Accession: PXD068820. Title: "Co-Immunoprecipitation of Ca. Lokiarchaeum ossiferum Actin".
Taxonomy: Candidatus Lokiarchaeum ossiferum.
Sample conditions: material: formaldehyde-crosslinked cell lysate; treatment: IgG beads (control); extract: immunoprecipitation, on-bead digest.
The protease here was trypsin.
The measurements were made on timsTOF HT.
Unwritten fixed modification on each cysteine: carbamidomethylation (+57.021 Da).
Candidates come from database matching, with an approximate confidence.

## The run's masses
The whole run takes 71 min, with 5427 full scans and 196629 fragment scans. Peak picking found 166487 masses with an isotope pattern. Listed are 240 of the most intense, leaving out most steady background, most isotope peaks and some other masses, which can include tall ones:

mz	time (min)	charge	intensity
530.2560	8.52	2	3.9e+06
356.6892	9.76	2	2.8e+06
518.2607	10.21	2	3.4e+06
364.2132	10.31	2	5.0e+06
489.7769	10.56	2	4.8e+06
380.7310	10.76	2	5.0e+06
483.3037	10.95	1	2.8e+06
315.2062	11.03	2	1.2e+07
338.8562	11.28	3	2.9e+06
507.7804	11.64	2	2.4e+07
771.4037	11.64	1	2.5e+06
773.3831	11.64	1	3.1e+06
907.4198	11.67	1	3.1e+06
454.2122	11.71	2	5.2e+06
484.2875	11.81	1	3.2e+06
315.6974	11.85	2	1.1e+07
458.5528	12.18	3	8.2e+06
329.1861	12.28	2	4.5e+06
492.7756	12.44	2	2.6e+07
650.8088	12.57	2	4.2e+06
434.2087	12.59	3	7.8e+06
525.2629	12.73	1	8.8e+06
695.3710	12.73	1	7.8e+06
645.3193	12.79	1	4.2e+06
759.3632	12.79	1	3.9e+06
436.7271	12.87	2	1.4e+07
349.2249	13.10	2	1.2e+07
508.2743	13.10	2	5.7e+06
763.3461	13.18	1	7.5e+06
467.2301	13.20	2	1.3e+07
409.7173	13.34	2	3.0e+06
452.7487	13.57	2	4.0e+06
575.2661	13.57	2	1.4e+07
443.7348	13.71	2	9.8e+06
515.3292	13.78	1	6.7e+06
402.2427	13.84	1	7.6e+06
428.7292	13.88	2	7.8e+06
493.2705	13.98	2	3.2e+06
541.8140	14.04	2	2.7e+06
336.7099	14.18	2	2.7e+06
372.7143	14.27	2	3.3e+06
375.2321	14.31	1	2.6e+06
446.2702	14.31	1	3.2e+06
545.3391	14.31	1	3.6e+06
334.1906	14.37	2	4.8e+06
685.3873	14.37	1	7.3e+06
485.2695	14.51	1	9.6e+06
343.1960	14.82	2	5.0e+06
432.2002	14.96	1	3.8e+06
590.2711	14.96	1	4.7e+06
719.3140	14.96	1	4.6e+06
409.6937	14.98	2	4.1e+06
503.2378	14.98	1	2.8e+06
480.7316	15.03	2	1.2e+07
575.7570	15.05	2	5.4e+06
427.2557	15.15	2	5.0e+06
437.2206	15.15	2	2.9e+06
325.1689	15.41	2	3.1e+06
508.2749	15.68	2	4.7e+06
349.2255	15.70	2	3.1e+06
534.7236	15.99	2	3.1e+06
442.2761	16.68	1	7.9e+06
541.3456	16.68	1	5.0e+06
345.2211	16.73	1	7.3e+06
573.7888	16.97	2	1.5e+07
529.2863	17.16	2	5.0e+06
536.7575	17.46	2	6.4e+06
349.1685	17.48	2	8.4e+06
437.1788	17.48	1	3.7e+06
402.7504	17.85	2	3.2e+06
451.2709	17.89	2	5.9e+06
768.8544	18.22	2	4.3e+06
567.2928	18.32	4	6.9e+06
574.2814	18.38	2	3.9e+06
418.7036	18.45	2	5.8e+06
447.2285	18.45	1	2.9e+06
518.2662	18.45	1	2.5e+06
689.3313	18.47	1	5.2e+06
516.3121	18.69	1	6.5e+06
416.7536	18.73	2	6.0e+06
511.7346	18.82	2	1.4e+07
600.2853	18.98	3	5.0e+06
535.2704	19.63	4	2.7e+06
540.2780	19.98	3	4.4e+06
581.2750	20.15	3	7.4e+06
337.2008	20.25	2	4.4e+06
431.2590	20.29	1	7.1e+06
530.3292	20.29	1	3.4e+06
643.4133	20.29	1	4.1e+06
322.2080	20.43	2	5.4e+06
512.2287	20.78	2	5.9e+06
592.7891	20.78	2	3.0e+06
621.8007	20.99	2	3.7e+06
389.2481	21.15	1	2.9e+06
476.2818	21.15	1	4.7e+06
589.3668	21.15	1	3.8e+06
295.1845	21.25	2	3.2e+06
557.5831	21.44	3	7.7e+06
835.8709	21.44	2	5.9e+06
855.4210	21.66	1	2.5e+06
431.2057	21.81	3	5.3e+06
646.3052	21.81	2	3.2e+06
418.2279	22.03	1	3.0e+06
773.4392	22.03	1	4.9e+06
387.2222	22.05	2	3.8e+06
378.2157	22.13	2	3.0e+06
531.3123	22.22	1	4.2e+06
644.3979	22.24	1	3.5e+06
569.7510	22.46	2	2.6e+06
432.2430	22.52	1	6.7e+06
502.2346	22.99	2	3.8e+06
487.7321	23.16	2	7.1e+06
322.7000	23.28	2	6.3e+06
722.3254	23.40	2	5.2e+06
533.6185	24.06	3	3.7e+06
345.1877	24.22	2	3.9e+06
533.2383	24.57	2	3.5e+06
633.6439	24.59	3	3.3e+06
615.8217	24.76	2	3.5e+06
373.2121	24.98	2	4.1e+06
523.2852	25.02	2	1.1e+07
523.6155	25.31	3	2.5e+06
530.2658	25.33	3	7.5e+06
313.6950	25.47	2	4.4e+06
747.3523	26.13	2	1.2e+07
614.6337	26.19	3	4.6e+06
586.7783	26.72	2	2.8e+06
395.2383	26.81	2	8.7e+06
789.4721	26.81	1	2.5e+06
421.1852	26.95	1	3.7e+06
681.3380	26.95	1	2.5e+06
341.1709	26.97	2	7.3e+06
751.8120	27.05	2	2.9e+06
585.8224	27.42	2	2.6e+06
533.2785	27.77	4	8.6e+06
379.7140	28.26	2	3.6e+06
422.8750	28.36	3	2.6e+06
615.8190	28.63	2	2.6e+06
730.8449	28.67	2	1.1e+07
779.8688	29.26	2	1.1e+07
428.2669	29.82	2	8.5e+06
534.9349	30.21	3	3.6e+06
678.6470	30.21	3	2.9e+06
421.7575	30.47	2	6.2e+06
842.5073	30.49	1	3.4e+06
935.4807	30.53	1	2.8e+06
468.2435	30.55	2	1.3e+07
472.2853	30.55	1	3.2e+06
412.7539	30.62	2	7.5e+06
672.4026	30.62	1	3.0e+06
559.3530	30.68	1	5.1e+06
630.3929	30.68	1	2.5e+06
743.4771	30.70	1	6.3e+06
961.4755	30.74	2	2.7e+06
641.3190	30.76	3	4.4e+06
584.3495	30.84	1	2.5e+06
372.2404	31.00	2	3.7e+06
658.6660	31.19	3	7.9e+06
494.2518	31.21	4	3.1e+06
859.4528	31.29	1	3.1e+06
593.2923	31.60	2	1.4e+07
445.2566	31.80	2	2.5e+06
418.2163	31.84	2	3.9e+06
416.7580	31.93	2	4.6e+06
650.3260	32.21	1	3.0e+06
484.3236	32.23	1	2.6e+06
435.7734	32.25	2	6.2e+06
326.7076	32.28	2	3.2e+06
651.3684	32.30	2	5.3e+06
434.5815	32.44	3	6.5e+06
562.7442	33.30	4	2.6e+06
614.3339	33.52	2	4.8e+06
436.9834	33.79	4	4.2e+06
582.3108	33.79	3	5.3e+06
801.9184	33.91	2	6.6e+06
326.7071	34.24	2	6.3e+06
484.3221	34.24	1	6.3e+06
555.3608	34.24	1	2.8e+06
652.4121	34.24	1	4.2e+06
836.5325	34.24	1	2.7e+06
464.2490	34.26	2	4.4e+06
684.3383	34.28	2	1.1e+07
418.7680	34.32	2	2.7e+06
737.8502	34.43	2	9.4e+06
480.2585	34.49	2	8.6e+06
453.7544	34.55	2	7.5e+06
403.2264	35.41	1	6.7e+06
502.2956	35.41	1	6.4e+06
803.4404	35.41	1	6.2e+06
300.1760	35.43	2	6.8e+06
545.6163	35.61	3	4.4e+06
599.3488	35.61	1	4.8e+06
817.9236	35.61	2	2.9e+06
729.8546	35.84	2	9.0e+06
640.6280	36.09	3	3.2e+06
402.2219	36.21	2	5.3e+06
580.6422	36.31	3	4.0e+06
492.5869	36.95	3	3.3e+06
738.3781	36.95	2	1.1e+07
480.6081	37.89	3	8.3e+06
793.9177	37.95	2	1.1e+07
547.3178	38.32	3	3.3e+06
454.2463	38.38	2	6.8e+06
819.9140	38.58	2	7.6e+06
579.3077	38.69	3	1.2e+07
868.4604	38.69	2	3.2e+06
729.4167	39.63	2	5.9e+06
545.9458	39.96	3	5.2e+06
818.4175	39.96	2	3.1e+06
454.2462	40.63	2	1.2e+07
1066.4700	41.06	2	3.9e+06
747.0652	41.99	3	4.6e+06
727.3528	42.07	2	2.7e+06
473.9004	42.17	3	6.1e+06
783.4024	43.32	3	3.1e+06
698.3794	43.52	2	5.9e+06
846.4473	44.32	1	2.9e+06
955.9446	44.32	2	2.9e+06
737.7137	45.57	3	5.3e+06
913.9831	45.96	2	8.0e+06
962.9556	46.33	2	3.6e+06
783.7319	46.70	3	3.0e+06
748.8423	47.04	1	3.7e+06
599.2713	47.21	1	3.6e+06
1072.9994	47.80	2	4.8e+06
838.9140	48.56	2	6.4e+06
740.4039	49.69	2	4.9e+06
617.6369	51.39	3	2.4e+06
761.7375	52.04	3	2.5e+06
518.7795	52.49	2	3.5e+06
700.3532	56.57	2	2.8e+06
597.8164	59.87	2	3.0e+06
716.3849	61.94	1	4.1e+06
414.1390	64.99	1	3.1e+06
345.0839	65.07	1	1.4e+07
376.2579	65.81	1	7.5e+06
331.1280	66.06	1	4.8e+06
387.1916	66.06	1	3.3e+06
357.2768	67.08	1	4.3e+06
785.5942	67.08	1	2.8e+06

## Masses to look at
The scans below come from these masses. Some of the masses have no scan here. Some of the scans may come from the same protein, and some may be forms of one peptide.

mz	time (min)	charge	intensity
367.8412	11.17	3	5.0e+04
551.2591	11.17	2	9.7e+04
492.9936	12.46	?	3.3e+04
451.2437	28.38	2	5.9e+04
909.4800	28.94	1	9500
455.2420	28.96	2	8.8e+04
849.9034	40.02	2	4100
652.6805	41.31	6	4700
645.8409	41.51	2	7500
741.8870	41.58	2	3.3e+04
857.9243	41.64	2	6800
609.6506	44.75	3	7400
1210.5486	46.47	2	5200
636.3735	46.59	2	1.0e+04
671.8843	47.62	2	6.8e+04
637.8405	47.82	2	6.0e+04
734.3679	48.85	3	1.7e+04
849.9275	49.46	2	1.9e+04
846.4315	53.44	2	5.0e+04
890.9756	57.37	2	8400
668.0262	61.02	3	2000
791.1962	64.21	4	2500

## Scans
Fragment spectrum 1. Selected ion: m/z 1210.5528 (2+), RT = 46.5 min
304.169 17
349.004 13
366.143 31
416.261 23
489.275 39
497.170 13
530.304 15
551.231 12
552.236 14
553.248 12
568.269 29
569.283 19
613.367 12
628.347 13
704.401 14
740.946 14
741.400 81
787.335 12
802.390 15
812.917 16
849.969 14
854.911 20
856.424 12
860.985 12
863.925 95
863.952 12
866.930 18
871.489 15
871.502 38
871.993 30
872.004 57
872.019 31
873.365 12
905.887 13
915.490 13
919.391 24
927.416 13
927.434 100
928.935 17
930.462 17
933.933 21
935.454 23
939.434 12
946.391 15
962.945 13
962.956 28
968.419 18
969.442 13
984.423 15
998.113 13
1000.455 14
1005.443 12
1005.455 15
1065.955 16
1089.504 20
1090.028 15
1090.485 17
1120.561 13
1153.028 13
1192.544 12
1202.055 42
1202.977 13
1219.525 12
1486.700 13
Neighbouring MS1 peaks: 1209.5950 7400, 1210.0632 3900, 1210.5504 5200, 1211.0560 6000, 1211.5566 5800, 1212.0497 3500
Peak identities: 489.275 is y5; 568.269 is b5; 984.423 is y18^2+; 1005.443 is b9-17; 1089.504 is y20^2+; 1120.561 is y11; 1202.055 is p-17^2+
First choice: QNPLDYGFSDYSDQSTLPSSAK (prob. 0.60); or other (prob. 0.40)
From: Geranylgeranyl transferase type II subunit beta (NEF87_000995, A0ABY6HMH2), if the peptide is right

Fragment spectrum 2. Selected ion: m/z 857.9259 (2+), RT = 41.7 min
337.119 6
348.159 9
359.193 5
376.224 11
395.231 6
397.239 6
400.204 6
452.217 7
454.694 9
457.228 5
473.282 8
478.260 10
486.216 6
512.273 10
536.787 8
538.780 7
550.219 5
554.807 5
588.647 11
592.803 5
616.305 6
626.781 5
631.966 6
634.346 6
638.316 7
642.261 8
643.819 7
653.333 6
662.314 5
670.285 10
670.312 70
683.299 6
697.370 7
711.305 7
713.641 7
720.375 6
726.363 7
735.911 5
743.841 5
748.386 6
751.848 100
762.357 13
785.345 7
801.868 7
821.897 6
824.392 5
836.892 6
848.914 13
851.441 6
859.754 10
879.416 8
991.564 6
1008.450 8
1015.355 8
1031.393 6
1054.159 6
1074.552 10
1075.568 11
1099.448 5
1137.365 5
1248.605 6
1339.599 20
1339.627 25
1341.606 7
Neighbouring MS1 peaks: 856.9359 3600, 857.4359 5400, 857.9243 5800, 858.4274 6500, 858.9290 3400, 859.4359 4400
Peak identities: 348.159 is int. YPS; 376.224 is b3; 473.282 is b4; 638.316 is y11-64^2+; 670.312 is y11^2+; 751.848 is y12^2+; 848.914 is p-18^2+; 879.416 is y7; 1008.450 is y8; 1339.627 is y11; 1341.606 is b11
First choice: IVYPSFEEM(ox)QTNLK (prob. 0.90)
From: Indolepyruvate oxidoreductase subunit IorB (NEF87_005011, A0ABY6HZF7)

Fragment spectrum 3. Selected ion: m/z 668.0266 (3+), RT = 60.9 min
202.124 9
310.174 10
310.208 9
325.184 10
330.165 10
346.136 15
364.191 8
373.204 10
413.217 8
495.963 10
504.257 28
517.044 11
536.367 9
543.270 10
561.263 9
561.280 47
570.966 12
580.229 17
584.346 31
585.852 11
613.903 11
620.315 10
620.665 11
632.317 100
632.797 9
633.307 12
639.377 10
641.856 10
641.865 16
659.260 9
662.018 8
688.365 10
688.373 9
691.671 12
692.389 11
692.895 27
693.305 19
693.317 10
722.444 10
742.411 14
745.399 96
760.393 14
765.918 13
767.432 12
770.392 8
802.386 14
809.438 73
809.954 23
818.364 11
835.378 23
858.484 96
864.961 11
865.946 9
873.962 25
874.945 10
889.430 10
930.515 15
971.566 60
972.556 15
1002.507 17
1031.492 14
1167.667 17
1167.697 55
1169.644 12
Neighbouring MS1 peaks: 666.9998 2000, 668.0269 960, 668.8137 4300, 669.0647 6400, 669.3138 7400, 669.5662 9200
Peak identities: no assignments
First choice: no peptide assigned

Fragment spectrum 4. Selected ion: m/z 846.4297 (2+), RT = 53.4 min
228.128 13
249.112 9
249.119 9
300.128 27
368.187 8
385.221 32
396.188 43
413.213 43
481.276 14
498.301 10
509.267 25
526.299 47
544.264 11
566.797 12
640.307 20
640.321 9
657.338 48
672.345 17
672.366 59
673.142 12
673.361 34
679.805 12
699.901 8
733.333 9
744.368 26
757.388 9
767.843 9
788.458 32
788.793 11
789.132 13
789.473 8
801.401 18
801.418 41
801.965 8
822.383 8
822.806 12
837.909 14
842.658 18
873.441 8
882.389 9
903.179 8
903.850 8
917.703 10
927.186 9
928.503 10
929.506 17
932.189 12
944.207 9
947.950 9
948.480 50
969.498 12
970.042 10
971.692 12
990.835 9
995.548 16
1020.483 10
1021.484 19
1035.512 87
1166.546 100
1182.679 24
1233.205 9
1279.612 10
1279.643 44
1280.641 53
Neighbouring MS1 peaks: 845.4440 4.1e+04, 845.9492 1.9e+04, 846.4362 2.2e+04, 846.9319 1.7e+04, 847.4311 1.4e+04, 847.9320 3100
Peak identities: 300.128 is b4; 385.221 is a5; 396.188 is b5-17; 413.213 is b5; 498.301 is a6; 509.267 is b6-17; 526.299 is b6; 640.307 is b7-17; 640.321 is y11^2+; 657.338 is b7; 672.366 is y6; 744.368 is b8; 801.418 is y7; 837.909 is p-17^2+; 873.441 is b9-18; 948.480 is y8; 1020.483 is b10; 1035.512 is y9; 1166.546 is y10; 1279.643 is y11; 1280.641 is y11 isotope
First choice: GGANIIMSFEPSEAIR (prob. 0.90)
From: Indolepyruvate oxidoreductase subunit IorB (NEF87_005011, A0ABY6HZF7)

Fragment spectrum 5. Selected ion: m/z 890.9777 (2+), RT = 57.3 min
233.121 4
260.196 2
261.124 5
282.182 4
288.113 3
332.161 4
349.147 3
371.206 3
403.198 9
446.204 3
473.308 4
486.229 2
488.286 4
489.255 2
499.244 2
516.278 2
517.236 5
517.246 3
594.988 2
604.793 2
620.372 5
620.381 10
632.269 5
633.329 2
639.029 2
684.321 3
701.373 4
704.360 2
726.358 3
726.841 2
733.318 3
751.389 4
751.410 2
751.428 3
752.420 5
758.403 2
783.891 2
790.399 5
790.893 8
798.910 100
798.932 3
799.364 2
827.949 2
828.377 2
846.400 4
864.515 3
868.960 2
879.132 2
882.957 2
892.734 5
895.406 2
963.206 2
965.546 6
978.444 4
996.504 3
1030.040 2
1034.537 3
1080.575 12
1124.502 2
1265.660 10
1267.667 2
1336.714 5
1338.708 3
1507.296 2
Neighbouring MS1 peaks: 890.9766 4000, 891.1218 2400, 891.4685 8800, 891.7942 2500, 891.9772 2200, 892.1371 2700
Peak identities: 260.196 is y2; 261.124 is int. PY; 282.182 is b3; 332.161 is int. PYA; 446.204 is int. PYAN; 473.308 is y4; 488.286 is a5; 516.278 is b5; 620.381 is y5; 632.269 is int. PYANAD; 633.329 is y11^2+; 701.373 is b7; 751.410 is y6; 790.399 is y14-17^2+; 798.910 is y14^2+; 799.364 is b8-17; 864.515 is y7; 965.546 is y8; 1080.575 is y9; 1265.660 is y11; 1336.714 is y12
First choice: AIPYANADTIMFVNIK (prob. 0.99)
From: Indolepyruvate oxidoreductase subunit IorB (NEF87_005011, A0ABY6HZF7)

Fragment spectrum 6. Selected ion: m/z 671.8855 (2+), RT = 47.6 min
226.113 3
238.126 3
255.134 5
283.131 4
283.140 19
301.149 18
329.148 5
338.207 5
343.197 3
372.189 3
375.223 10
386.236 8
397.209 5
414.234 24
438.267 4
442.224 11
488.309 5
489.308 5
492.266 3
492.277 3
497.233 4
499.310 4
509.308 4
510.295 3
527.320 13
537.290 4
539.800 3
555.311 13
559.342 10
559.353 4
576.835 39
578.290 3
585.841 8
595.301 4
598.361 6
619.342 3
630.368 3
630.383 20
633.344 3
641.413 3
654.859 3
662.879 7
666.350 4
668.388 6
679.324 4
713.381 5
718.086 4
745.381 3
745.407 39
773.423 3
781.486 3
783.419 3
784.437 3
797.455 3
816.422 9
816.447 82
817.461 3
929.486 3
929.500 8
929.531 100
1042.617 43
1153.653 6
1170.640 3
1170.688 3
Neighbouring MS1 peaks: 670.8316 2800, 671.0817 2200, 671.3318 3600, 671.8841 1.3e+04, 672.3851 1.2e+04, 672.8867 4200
Peak identities: 283.140 is b3-18; 301.149 is b3; 329.148 is int. ADAA; 343.197 is int. TQI; 375.223 is y3; 397.209 is b4-17; 414.234 is b4; 488.309 is y4; 509.308 is b5-18; 510.295 is b5-17; 527.320 is b5; 559.342 is y5; 576.835 is y11-18^2+; 585.841 is y11^2+; 598.361 is b6; 630.383 is y6; 662.879 is p-18^2+; 713.381 is b7; 745.407 is y7; 816.447 is y8; 929.531 is y9; 1042.617 is y10; 1153.653 is y11-17; 1170.688 is y11
First choice: ATQILADAALLDK (prob. 0.99)
From: Indolepyruvate oxidoreductase subunit IorB (NEF87_005011, A0ABY6HZF7)

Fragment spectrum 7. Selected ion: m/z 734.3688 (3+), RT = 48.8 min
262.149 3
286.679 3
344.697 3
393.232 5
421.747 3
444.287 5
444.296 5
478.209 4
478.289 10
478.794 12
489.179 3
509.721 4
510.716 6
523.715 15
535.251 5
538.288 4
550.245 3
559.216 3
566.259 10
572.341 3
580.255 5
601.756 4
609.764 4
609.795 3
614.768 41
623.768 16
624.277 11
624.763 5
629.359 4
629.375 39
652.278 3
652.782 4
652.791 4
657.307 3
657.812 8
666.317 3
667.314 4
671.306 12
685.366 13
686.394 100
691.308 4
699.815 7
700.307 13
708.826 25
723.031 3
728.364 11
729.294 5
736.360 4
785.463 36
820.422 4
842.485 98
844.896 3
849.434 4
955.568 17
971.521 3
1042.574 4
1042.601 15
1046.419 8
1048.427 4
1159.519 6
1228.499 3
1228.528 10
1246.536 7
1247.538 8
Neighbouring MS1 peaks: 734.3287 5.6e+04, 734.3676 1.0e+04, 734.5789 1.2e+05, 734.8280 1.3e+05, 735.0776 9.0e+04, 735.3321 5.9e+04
Peak identities: 286.679 is y5^2+; 393.232 is y8^2+; 421.747 is y9^2+; 444.296 is y4; 478.289 is y10^2+; 478.794 is y10^2+ isotope; 523.715 is b8^2+; 580.255 is b9^2+; 614.768 is b10-18^2+; 623.768 is b10^2+; 629.375 is y6; 671.306 is b11-18^2+; 686.394 is y7; 699.815 is b12-18^2+; 700.307 is b12-17^2+; 708.826 is b12^2+; 728.364 is p-18^3+; 785.463 is y8; 842.485 is y9; 955.568 is y10; 1042.601 is y11; 1046.419 is b8; 1228.528 is b10-18; 1246.536 is b10; 1247.538 is b10 isotope
First choice: MEINHFNCLSIGVGGQGVIR (prob. 0.90)
From: Indolepyruvate oxidoreductase subunit IorB (NEF87_005011, A0ABY6HZF7)

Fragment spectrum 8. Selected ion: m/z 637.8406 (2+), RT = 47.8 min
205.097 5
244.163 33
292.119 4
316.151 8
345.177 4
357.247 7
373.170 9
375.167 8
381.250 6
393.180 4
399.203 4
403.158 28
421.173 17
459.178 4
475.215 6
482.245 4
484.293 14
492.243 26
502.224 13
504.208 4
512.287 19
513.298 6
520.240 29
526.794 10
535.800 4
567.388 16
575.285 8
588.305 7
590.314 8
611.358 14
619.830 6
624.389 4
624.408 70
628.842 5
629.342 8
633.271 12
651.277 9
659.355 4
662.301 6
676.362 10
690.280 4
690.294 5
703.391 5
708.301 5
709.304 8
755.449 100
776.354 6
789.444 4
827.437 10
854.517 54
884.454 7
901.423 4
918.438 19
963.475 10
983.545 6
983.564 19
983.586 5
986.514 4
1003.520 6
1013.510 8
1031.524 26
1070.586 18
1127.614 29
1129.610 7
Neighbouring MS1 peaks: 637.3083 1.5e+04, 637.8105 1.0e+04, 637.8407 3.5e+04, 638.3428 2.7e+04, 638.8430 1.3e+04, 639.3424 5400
Peak identities: 205.097 is b2; 244.163 is y2; 316.151 is int. SEV; 357.247 is y3; 373.170 is int. GSEV; 381.250 is int. GPLI; 393.180 is a4; 399.203 is int. MGPL; 403.158 is b4-18; 421.173 is b4; 492.243 is a5; 502.224 is b5-18; 520.240 is b5; 526.794 is y10-18^2+; 535.800 is y10^2+; 567.388 is y5; 624.408 is y6; 628.842 is p-18^2+; 633.271 is b6-18; 651.277 is b6; 690.294 is b7-18; 708.301 is b7; 755.449 is y7; 854.517 is y8; 918.438 is b9; 983.564 is y9; 1013.510 is b10-18; 1031.524 is b10; 1070.586 is y10; 1127.614 is y11
First choice: FGSEVMGPLIPK (prob. 0.99)
From: Indolepyruvate oxidoreductase subunit IorB (NEF87_005011, A0ABY6HZF7)

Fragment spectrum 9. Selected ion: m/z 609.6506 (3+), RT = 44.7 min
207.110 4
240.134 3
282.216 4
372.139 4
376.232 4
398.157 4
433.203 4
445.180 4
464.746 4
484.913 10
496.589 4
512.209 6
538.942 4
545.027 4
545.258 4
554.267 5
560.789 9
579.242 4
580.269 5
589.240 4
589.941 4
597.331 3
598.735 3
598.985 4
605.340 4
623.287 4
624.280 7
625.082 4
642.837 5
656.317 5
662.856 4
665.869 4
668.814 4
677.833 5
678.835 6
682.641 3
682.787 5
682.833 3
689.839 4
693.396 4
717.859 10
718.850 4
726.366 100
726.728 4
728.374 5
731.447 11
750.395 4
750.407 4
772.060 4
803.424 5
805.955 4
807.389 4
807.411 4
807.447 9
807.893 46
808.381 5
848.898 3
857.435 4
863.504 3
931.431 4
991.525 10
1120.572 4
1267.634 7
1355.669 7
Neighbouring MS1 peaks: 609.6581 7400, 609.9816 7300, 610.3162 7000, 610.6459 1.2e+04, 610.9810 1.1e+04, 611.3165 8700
Compared with scan 2, this peptide measures about 112.09 Da heavier. Shifted by that mass, divided by the ion's charge: scan 2's y7 to 991.525 (y8 here), y11^2+ to 726.366 (y12^2+ here), y12^2+ to 807.893 (y13^2+ here).
Peak identities: 560.789 is y9^2+; 677.833 is y11^2+; 717.859 is y12-17^2+; 726.366 is y12^2+; 731.447 is y6; 807.893 is y13^2+; 857.435 is y14^2+; 991.525 is y8; 1120.572 is y9; 1267.634 is y10
First choice: IVYPSFEEMQTNLKK (prob. 0.99)
From: Indolepyruvate oxidoreductase subunit IorB (NEF87_005011, A0ABY6HZF7)

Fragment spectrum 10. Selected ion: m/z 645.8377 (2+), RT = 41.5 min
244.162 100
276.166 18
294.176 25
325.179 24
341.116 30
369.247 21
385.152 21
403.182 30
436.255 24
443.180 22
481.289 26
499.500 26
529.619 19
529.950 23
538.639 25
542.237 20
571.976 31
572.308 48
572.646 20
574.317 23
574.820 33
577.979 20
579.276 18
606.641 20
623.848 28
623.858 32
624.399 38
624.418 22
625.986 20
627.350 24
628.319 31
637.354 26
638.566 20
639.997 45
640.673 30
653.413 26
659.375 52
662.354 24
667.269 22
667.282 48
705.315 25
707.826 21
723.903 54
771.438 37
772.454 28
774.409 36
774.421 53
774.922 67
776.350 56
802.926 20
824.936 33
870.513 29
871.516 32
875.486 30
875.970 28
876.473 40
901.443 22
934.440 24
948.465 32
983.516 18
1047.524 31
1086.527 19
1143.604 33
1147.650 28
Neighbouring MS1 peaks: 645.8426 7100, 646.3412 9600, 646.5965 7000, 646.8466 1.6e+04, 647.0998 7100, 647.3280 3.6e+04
Against scan 8, the neutral mass is about 15.99 Da heavier. Shared peaks include scan 8's y2 and y6. Shifted by that mass: that scan's b6 to 667.282, b9 to 934.440, b10 to 1047.524, y7 to 771.438, y8 to 870.513.
Peak identities: 244.162 is y2; 572.308 is y11^2+; 624.399 is y6; 667.282 is b6; 771.438 is y7; 870.513 is y8; 871.516 is y8 isotope; 934.440 is b9; 983.516 is b10-64; 1047.524 is b10; 1143.604 is y11
First choice: FGSEVM(ox)GPLIPK (prob. 0.99)
From: Indolepyruvate oxidoreductase subunit IorB (NEF87_005011, A0ABY6HZF7)

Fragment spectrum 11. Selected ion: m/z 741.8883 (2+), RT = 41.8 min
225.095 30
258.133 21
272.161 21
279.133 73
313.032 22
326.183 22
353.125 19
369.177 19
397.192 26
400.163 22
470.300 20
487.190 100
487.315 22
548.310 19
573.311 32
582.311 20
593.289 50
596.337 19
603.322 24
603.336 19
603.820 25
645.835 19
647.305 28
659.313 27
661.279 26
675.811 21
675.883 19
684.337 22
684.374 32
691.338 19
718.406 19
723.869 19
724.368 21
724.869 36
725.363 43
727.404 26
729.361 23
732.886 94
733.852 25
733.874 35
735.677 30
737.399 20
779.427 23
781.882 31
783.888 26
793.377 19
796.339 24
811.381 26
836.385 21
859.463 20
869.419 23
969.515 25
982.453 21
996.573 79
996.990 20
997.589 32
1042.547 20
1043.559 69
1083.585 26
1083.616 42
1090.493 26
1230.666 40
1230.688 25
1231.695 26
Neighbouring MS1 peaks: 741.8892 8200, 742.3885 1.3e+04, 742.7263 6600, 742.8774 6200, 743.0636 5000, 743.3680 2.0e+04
Peak identities: 225.095 is a2; 397.192 is b7-18^2+; 400.163 is b3; 470.300 is y4-17; 487.190 is b4; 487.315 is y4; 684.374 is y12^2+; 732.886 is p-18^2+; 793.377 is b7-18; 811.381 is b7; 996.573 is y9; 1083.616 is y10; 1230.688 is y11; 1231.695 is y11 isotope
First choice: DHFSPNIQGLNIK (prob. 0.99)
From: DUF4443 domain-containing protein (NEF87_001881, A0ABY6HQ05)

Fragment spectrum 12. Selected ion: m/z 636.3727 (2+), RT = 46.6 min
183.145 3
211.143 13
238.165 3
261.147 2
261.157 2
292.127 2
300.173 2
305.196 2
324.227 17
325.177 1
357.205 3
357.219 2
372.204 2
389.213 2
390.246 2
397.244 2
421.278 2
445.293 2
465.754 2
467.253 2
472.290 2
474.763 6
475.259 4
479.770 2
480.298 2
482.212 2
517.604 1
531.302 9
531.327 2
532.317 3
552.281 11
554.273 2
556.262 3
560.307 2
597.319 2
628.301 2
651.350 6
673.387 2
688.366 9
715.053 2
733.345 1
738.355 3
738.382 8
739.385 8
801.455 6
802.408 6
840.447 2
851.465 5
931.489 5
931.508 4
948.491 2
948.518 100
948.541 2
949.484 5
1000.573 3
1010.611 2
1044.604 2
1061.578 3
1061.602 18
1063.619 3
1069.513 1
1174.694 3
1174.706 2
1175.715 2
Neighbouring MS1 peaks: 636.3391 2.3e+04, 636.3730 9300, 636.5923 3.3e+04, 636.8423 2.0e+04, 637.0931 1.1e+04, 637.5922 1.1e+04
Peak identities: 211.143 is b2; 261.157 is y2; 324.227 is b3; 389.213 is y3; 397.244 is int. PLSV; 421.278 is b4; 465.754 is y8-18^2+; 474.763 is y8^2+; 531.302 is y9^2+; 552.281 is y4; 560.307 is int. PLSVY; 651.350 is y5; 688.366 is int. PLSVYQ; 738.382 is y6; 851.465 is y7; 931.489 is y8-17; 948.518 is y8; 1061.602 is y9; 1174.694 is y10
First choice: PIIPLSVYQNK (prob. 0.99)
From: Indolepyruvate oxidoreductase subunit IorB (NEF87_005011, A0ABY6HZF7)

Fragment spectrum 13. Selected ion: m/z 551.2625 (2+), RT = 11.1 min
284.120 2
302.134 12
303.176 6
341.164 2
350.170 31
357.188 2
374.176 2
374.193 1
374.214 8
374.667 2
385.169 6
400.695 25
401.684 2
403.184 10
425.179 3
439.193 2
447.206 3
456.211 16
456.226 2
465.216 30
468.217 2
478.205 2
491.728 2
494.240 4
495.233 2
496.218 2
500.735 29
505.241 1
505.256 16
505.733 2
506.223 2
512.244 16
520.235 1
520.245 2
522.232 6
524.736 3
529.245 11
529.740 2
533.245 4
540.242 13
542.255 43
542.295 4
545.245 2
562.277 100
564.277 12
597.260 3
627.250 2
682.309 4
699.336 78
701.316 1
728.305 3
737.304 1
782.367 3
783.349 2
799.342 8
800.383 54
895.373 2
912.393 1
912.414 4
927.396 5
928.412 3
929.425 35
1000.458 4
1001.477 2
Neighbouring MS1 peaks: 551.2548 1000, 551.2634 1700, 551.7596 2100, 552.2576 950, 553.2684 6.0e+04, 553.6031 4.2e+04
Peak identities: 284.120 is b3-18; 302.134 is b3; 303.176 is y2; 350.170 is y6^2+; 357.188 is y3-17; 374.214 is y3; 385.169 is b4-18; 400.695 is y7^2+; 403.184 is b4; 425.179 is int. ETHG; 439.193 is int. AETH; 456.211 is y8-18^2+; 465.216 is y8^2+; 491.728 is y9-18^2+; 500.735 is y9^2+; 505.256 is y4; 512.244 is a5; 522.232 is b5-18; 540.242 is b5; 542.255 is p-18^2+; 545.245 is y5-17; 562.277 is y5; 597.260 is b6; 682.309 is y6-17; 699.336 is y6; 728.305 is b7; 782.367 is y7-18; 783.349 is y7-17; 799.342 is b8; 800.383 is y7; 912.393 is y8-17; 927.396 is b9; 929.425 is y8; 1000.458 is y9
First choice: TAETHGMAQR (prob. 0.99)
From: Indolepyruvate oxidoreductase subunit IorB (NEF87_005011, A0ABY6HZF7)

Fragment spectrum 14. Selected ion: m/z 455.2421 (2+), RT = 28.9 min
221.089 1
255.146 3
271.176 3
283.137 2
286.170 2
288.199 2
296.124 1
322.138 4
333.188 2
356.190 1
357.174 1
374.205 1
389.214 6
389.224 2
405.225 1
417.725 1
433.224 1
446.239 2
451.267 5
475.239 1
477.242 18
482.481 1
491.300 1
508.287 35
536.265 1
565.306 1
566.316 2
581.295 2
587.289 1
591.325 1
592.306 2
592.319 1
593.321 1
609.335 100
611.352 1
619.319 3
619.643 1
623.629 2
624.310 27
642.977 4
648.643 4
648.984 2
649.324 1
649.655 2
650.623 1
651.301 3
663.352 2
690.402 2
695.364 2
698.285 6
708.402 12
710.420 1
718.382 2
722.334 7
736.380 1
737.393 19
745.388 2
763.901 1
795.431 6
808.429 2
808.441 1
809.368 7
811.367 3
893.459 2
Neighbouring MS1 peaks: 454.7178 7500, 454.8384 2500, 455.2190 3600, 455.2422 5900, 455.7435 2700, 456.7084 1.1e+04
Peak identities: 271.176 is y2-17; 283.137 is b4-18; 288.199 is y2; 322.138 is int. TGY; 389.214 is y7-18^2+; 417.725 is y8-18^2+; 446.239 is p-18^2+; 451.267 is y3; 508.287 is y4; 591.325 is y5-18; 592.306 is y5-17; 609.335 is y5; 690.402 is y6-18; 708.402 is y6; 795.431 is y7
First choice: GGSVTGYLR (prob. 0.99)
From: Indolepyruvate oxidoreductase subunit IorB (NEF87_005011, A0ABY6HZF7)

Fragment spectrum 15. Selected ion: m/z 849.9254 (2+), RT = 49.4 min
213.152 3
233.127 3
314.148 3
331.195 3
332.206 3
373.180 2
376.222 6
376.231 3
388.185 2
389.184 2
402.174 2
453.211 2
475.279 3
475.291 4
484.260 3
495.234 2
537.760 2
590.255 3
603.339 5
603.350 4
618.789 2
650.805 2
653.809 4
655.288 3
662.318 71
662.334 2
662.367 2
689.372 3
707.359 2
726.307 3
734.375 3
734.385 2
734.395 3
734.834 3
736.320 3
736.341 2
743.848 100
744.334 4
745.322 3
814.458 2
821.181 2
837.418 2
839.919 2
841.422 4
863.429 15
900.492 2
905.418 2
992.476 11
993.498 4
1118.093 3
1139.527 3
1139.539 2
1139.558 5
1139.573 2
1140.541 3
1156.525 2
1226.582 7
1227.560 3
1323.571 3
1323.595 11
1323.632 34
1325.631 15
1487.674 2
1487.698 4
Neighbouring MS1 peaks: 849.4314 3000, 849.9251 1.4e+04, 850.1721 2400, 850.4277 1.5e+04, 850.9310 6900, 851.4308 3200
Relative to scan 2, this peptide measures about 16.00 Da lighter. The peaks in common include scan 2's b3. Moved by the same mass, divided by the ion's charge: that scan's b11 to 1325.631, y7 to 863.429, y11 to 1323.632, y11^2+ to 662.318, y12^2+ to 743.848.
Peak identities: 376.222 is b3; 475.291 is y4; 603.350 is y5; 653.809 is y11-17^2+; 662.318 is y11^2+; 689.372 is b6-18; 734.385 is y6; 734.834 is y12-18^2+; 743.848 is y12^2+; 841.422 is p-17^2+; 863.429 is y7; 992.476 is y8; 1139.539 is y9; 1140.541 is y9 isotope; 1226.582 is y10; 1323.632 is y11; 1325.631 is b11
First choice: IVYPSFEEMQTNLK (prob. 0.99)
From: Indolepyruvate oxidoreductase subunit IorB (NEF87_005011, A0ABY6HZF7)

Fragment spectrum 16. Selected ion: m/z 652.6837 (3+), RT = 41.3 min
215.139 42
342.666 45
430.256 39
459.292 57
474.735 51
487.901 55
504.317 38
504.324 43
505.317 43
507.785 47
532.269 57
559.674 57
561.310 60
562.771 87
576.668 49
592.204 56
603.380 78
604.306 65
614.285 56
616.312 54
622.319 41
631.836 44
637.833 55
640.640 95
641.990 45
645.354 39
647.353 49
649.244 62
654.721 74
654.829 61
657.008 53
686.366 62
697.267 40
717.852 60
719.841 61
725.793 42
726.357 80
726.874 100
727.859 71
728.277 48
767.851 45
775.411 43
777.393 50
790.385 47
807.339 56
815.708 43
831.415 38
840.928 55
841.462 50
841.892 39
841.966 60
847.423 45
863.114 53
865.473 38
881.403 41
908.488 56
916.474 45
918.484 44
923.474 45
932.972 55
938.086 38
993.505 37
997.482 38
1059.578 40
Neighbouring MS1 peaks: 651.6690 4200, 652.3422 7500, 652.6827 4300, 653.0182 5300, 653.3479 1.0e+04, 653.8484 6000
Peak identities: no assignments
First choice: unidentified

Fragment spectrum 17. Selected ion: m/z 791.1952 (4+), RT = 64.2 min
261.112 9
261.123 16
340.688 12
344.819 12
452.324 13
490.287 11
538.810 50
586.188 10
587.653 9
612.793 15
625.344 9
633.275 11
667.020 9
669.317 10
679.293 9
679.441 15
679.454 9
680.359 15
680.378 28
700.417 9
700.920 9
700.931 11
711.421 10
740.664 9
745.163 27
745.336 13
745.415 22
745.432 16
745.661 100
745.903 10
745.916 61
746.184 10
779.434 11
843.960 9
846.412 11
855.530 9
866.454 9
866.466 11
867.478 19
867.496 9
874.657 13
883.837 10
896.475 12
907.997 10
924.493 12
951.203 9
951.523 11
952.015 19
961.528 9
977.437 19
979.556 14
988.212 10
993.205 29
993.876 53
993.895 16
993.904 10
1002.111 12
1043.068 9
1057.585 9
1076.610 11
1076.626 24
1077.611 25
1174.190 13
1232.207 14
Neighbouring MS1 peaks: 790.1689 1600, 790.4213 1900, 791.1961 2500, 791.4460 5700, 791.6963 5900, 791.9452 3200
Peak identities: 340.688 is y5^2+; 490.287 is y8^2+; 538.810 is y9^2+; 680.378 is y5; 700.417 is y12^2+; 700.920 is y12^2+ isotope; 711.421 is y18^3+; 745.163 is y26^4+; 745.415 is y26^4+ isotope; 779.434 is y6; 866.466 is y7; 961.528 is y8-18; 979.556 is y8; 993.205 is y26^3+; 1076.610 is y9
First choice: AIPYANADTIMFVNIKPIIPLSVYQNKK (prob. 0.90)
From: Indolepyruvate oxidoreductase subunit IorB (NEF87_005011, A0ABY6HZF7)

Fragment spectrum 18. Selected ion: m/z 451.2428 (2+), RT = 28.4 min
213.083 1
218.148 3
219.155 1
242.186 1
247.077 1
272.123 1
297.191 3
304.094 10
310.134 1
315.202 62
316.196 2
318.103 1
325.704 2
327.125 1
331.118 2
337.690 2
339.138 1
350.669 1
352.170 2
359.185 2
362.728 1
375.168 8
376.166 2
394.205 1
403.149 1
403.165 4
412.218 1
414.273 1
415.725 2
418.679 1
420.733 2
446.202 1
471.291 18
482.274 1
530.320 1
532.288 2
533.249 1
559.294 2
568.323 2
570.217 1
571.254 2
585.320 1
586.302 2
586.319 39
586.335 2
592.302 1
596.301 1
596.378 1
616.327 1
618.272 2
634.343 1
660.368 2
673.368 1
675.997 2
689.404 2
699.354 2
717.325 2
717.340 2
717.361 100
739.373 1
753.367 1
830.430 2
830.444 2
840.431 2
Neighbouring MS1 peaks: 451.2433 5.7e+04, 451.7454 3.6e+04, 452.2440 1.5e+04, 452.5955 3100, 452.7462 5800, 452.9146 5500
Peak identities: 218.148 is y2; 247.077 is int. MD; 272.123 is int. DGV; 297.191 is y3-18; 304.094 is int. MDG; 315.202 is y3; 350.669 is y7-17^2+; 359.185 is y7^2+; 403.165 is int. MDGV; 414.273 is y4; 415.725 is y8^2+; 471.291 is y5; 586.319 is y6; 699.354 is y7-18; 717.361 is y7; 830.444 is y8
First choice: AIMDGVPAK (prob. 0.99)
From: Indolepyruvate oxidoreductase subunit IorB (NEF87_005011, A0ABY6HZF7)

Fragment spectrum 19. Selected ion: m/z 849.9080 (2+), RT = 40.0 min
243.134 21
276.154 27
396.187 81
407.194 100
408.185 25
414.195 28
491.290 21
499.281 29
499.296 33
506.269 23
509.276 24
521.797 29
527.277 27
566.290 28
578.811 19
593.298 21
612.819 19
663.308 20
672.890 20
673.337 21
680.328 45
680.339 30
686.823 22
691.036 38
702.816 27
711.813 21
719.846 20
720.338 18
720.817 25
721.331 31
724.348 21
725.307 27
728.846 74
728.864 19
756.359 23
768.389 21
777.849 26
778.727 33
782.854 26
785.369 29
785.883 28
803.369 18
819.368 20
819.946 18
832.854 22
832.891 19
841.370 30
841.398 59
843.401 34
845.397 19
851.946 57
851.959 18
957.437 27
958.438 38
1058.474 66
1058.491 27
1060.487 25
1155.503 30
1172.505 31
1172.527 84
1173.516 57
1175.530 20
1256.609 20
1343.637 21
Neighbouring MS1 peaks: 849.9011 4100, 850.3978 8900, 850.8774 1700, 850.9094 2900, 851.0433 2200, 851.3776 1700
Peak identities: 243.134 is b2; 276.154 is y2; 396.187 is b4-18; 407.194 is y3; 414.195 is b4; 506.269 is y4; 509.276 is b5-18; 527.277 is b5; 593.298 is y5; 663.308 is y6-17; 680.328 is y6; 719.846 is y13-18^2+; 720.338 is y13-17^2+; 728.846 is y13^2+; 785.369 is y14^2+; 841.398 is p-17^2+; 843.401 is y7; 957.437 is y8; 1058.474 is y9; 1155.503 is y10-17; 1172.527 is y10; 1175.530 is b11-18
First choice: ELNGLNTNYSSVMEK (prob. 0.99)
From: Chromosome partition protein Smc (NEF87_003143, A0ABY6HTL7)

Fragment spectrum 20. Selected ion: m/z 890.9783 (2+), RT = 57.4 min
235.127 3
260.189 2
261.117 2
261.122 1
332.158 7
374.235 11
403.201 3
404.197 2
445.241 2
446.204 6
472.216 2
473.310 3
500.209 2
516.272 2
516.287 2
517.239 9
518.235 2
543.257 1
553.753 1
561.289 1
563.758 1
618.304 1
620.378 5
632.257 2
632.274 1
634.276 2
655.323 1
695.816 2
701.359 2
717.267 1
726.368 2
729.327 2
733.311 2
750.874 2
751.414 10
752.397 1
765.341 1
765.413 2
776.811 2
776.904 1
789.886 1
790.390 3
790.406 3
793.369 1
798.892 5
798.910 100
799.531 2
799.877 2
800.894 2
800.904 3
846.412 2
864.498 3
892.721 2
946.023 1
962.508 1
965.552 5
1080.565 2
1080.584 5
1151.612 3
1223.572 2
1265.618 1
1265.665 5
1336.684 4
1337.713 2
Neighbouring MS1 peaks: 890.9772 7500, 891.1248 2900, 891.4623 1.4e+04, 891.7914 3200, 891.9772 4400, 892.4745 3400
Same precursor as scan 5 and at about the same time. Shared peaks include scan 5's y4, y5, y6, y7, y8, y9, y11 and y14^2+.
Peak identities: 261.122 is int. PY; 332.158 is int. PYA; 374.235 is y3; 445.241 is b4; 446.204 is int. PYAN; 473.310 is y4; 516.287 is b5; 517.239 is int. PYANA; 620.378 is y5; 701.359 is b7; 751.414 is y6; 790.390 is y14-17^2+; 798.910 is y14^2+; 864.498 is y7; 965.552 is y8; 1080.584 is y9; 1151.612 is y10; 1265.665 is y11; 1336.684 is y12
First choice: AIPYANADTIMFVNIK (prob. 0.99)
From: Indolepyruvate oxidoreductase subunit IorB (NEF87_005011, A0ABY6HZF7)

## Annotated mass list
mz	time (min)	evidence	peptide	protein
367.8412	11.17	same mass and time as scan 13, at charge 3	TAETHGMAQR	Indolepyruvate oxidoreductase subunit IorB (A0ABY6HZF7)
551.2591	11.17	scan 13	TAETHGMAQR	Indolepyruvate oxidoreductase subunit IorB (A0ABY6HZF7)
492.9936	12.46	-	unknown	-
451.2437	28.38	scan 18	AIMDGVPAK	Indolepyruvate oxidoreductase subunit IorB (A0ABY6HZF7)
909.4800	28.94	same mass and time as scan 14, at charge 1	GGSVTGYLR	Indolepyruvate oxidoreductase subunit IorB (A0ABY6HZF7)
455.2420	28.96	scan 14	GGSVTGYLR	Indolepyruvate oxidoreductase subunit IorB (A0ABY6HZF7)
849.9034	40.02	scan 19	ELNGLNTNYSSVMEK	Chromosome partition protein Smc (A0ABY6HTL7)
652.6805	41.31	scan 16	unknown	-
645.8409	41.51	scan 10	FGSEVM(ox)GPLIPK	Indolepyruvate oxidoreductase subunit IorB (A0ABY6HZF7)
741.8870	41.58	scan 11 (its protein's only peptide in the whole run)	DHFSPNIQGLNIK	DUF4443 domain-containing protein (A0ABY6HQ05) (rests on one peptide)
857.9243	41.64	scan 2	IVYPSFEEM(ox)QTNLK	Indolepyruvate oxidoreductase subunit IorB (A0ABY6HZF7)
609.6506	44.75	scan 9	IVYPSFEEMQTNLKK	Indolepyruvate oxidoreductase subunit IorB (A0ABY6HZF7)
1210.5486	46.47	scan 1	QNPLDYGFSDYSDQSTLPSSAK (uncertain)	Geranylgeranyl transferase type II subunit beta (A0ABY6HMH2), if the peptide is right
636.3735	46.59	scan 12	PIIPLSVYQNK	Indolepyruvate oxidoreductase subunit IorB (A0ABY6HZF7)
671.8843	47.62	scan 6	ATQILADAALLDK	Indolepyruvate oxidoreductase subunit IorB (A0ABY6HZF7)
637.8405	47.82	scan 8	FGSEVMGPLIPK	Indolepyruvate oxidoreductase subunit IorB (A0ABY6HZF7)
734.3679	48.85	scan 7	MEINHFNCLSIGVGGQGVIR	Indolepyruvate oxidoreductase subunit IorB (A0ABY6HZF7)
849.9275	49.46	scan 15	IVYPSFEEMQTNLK	Indolepyruvate oxidoreductase subunit IorB (A0ABY6HZF7)
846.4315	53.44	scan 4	GGANIIMSFEPSEAIR	Indolepyruvate oxidoreductase subunit IorB (A0ABY6HZF7)
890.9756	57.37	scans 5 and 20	AIPYANADTIMFVNIK	Indolepyruvate oxidoreductase subunit IorB (A0ABY6HZF7)
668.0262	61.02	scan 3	unknown	-
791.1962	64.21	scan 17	AIPYANADTIMFVNIKPIIPLSVYQNKK	Indolepyruvate oxidoreductase subunit IorB (A0ABY6HZF7)

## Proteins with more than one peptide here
- Scans 2, 4, 5, 6, 7, 8, 9, 10, 12, 13, 14, 15, 17, 18 and 20: 12 peptides of Indolepyruvate oxidoreductase subunit IorB (NEF87_005011, A0ABY6HZF7). These scans cover residues 1-33, 38-127 and 174-182 of its 205 residues.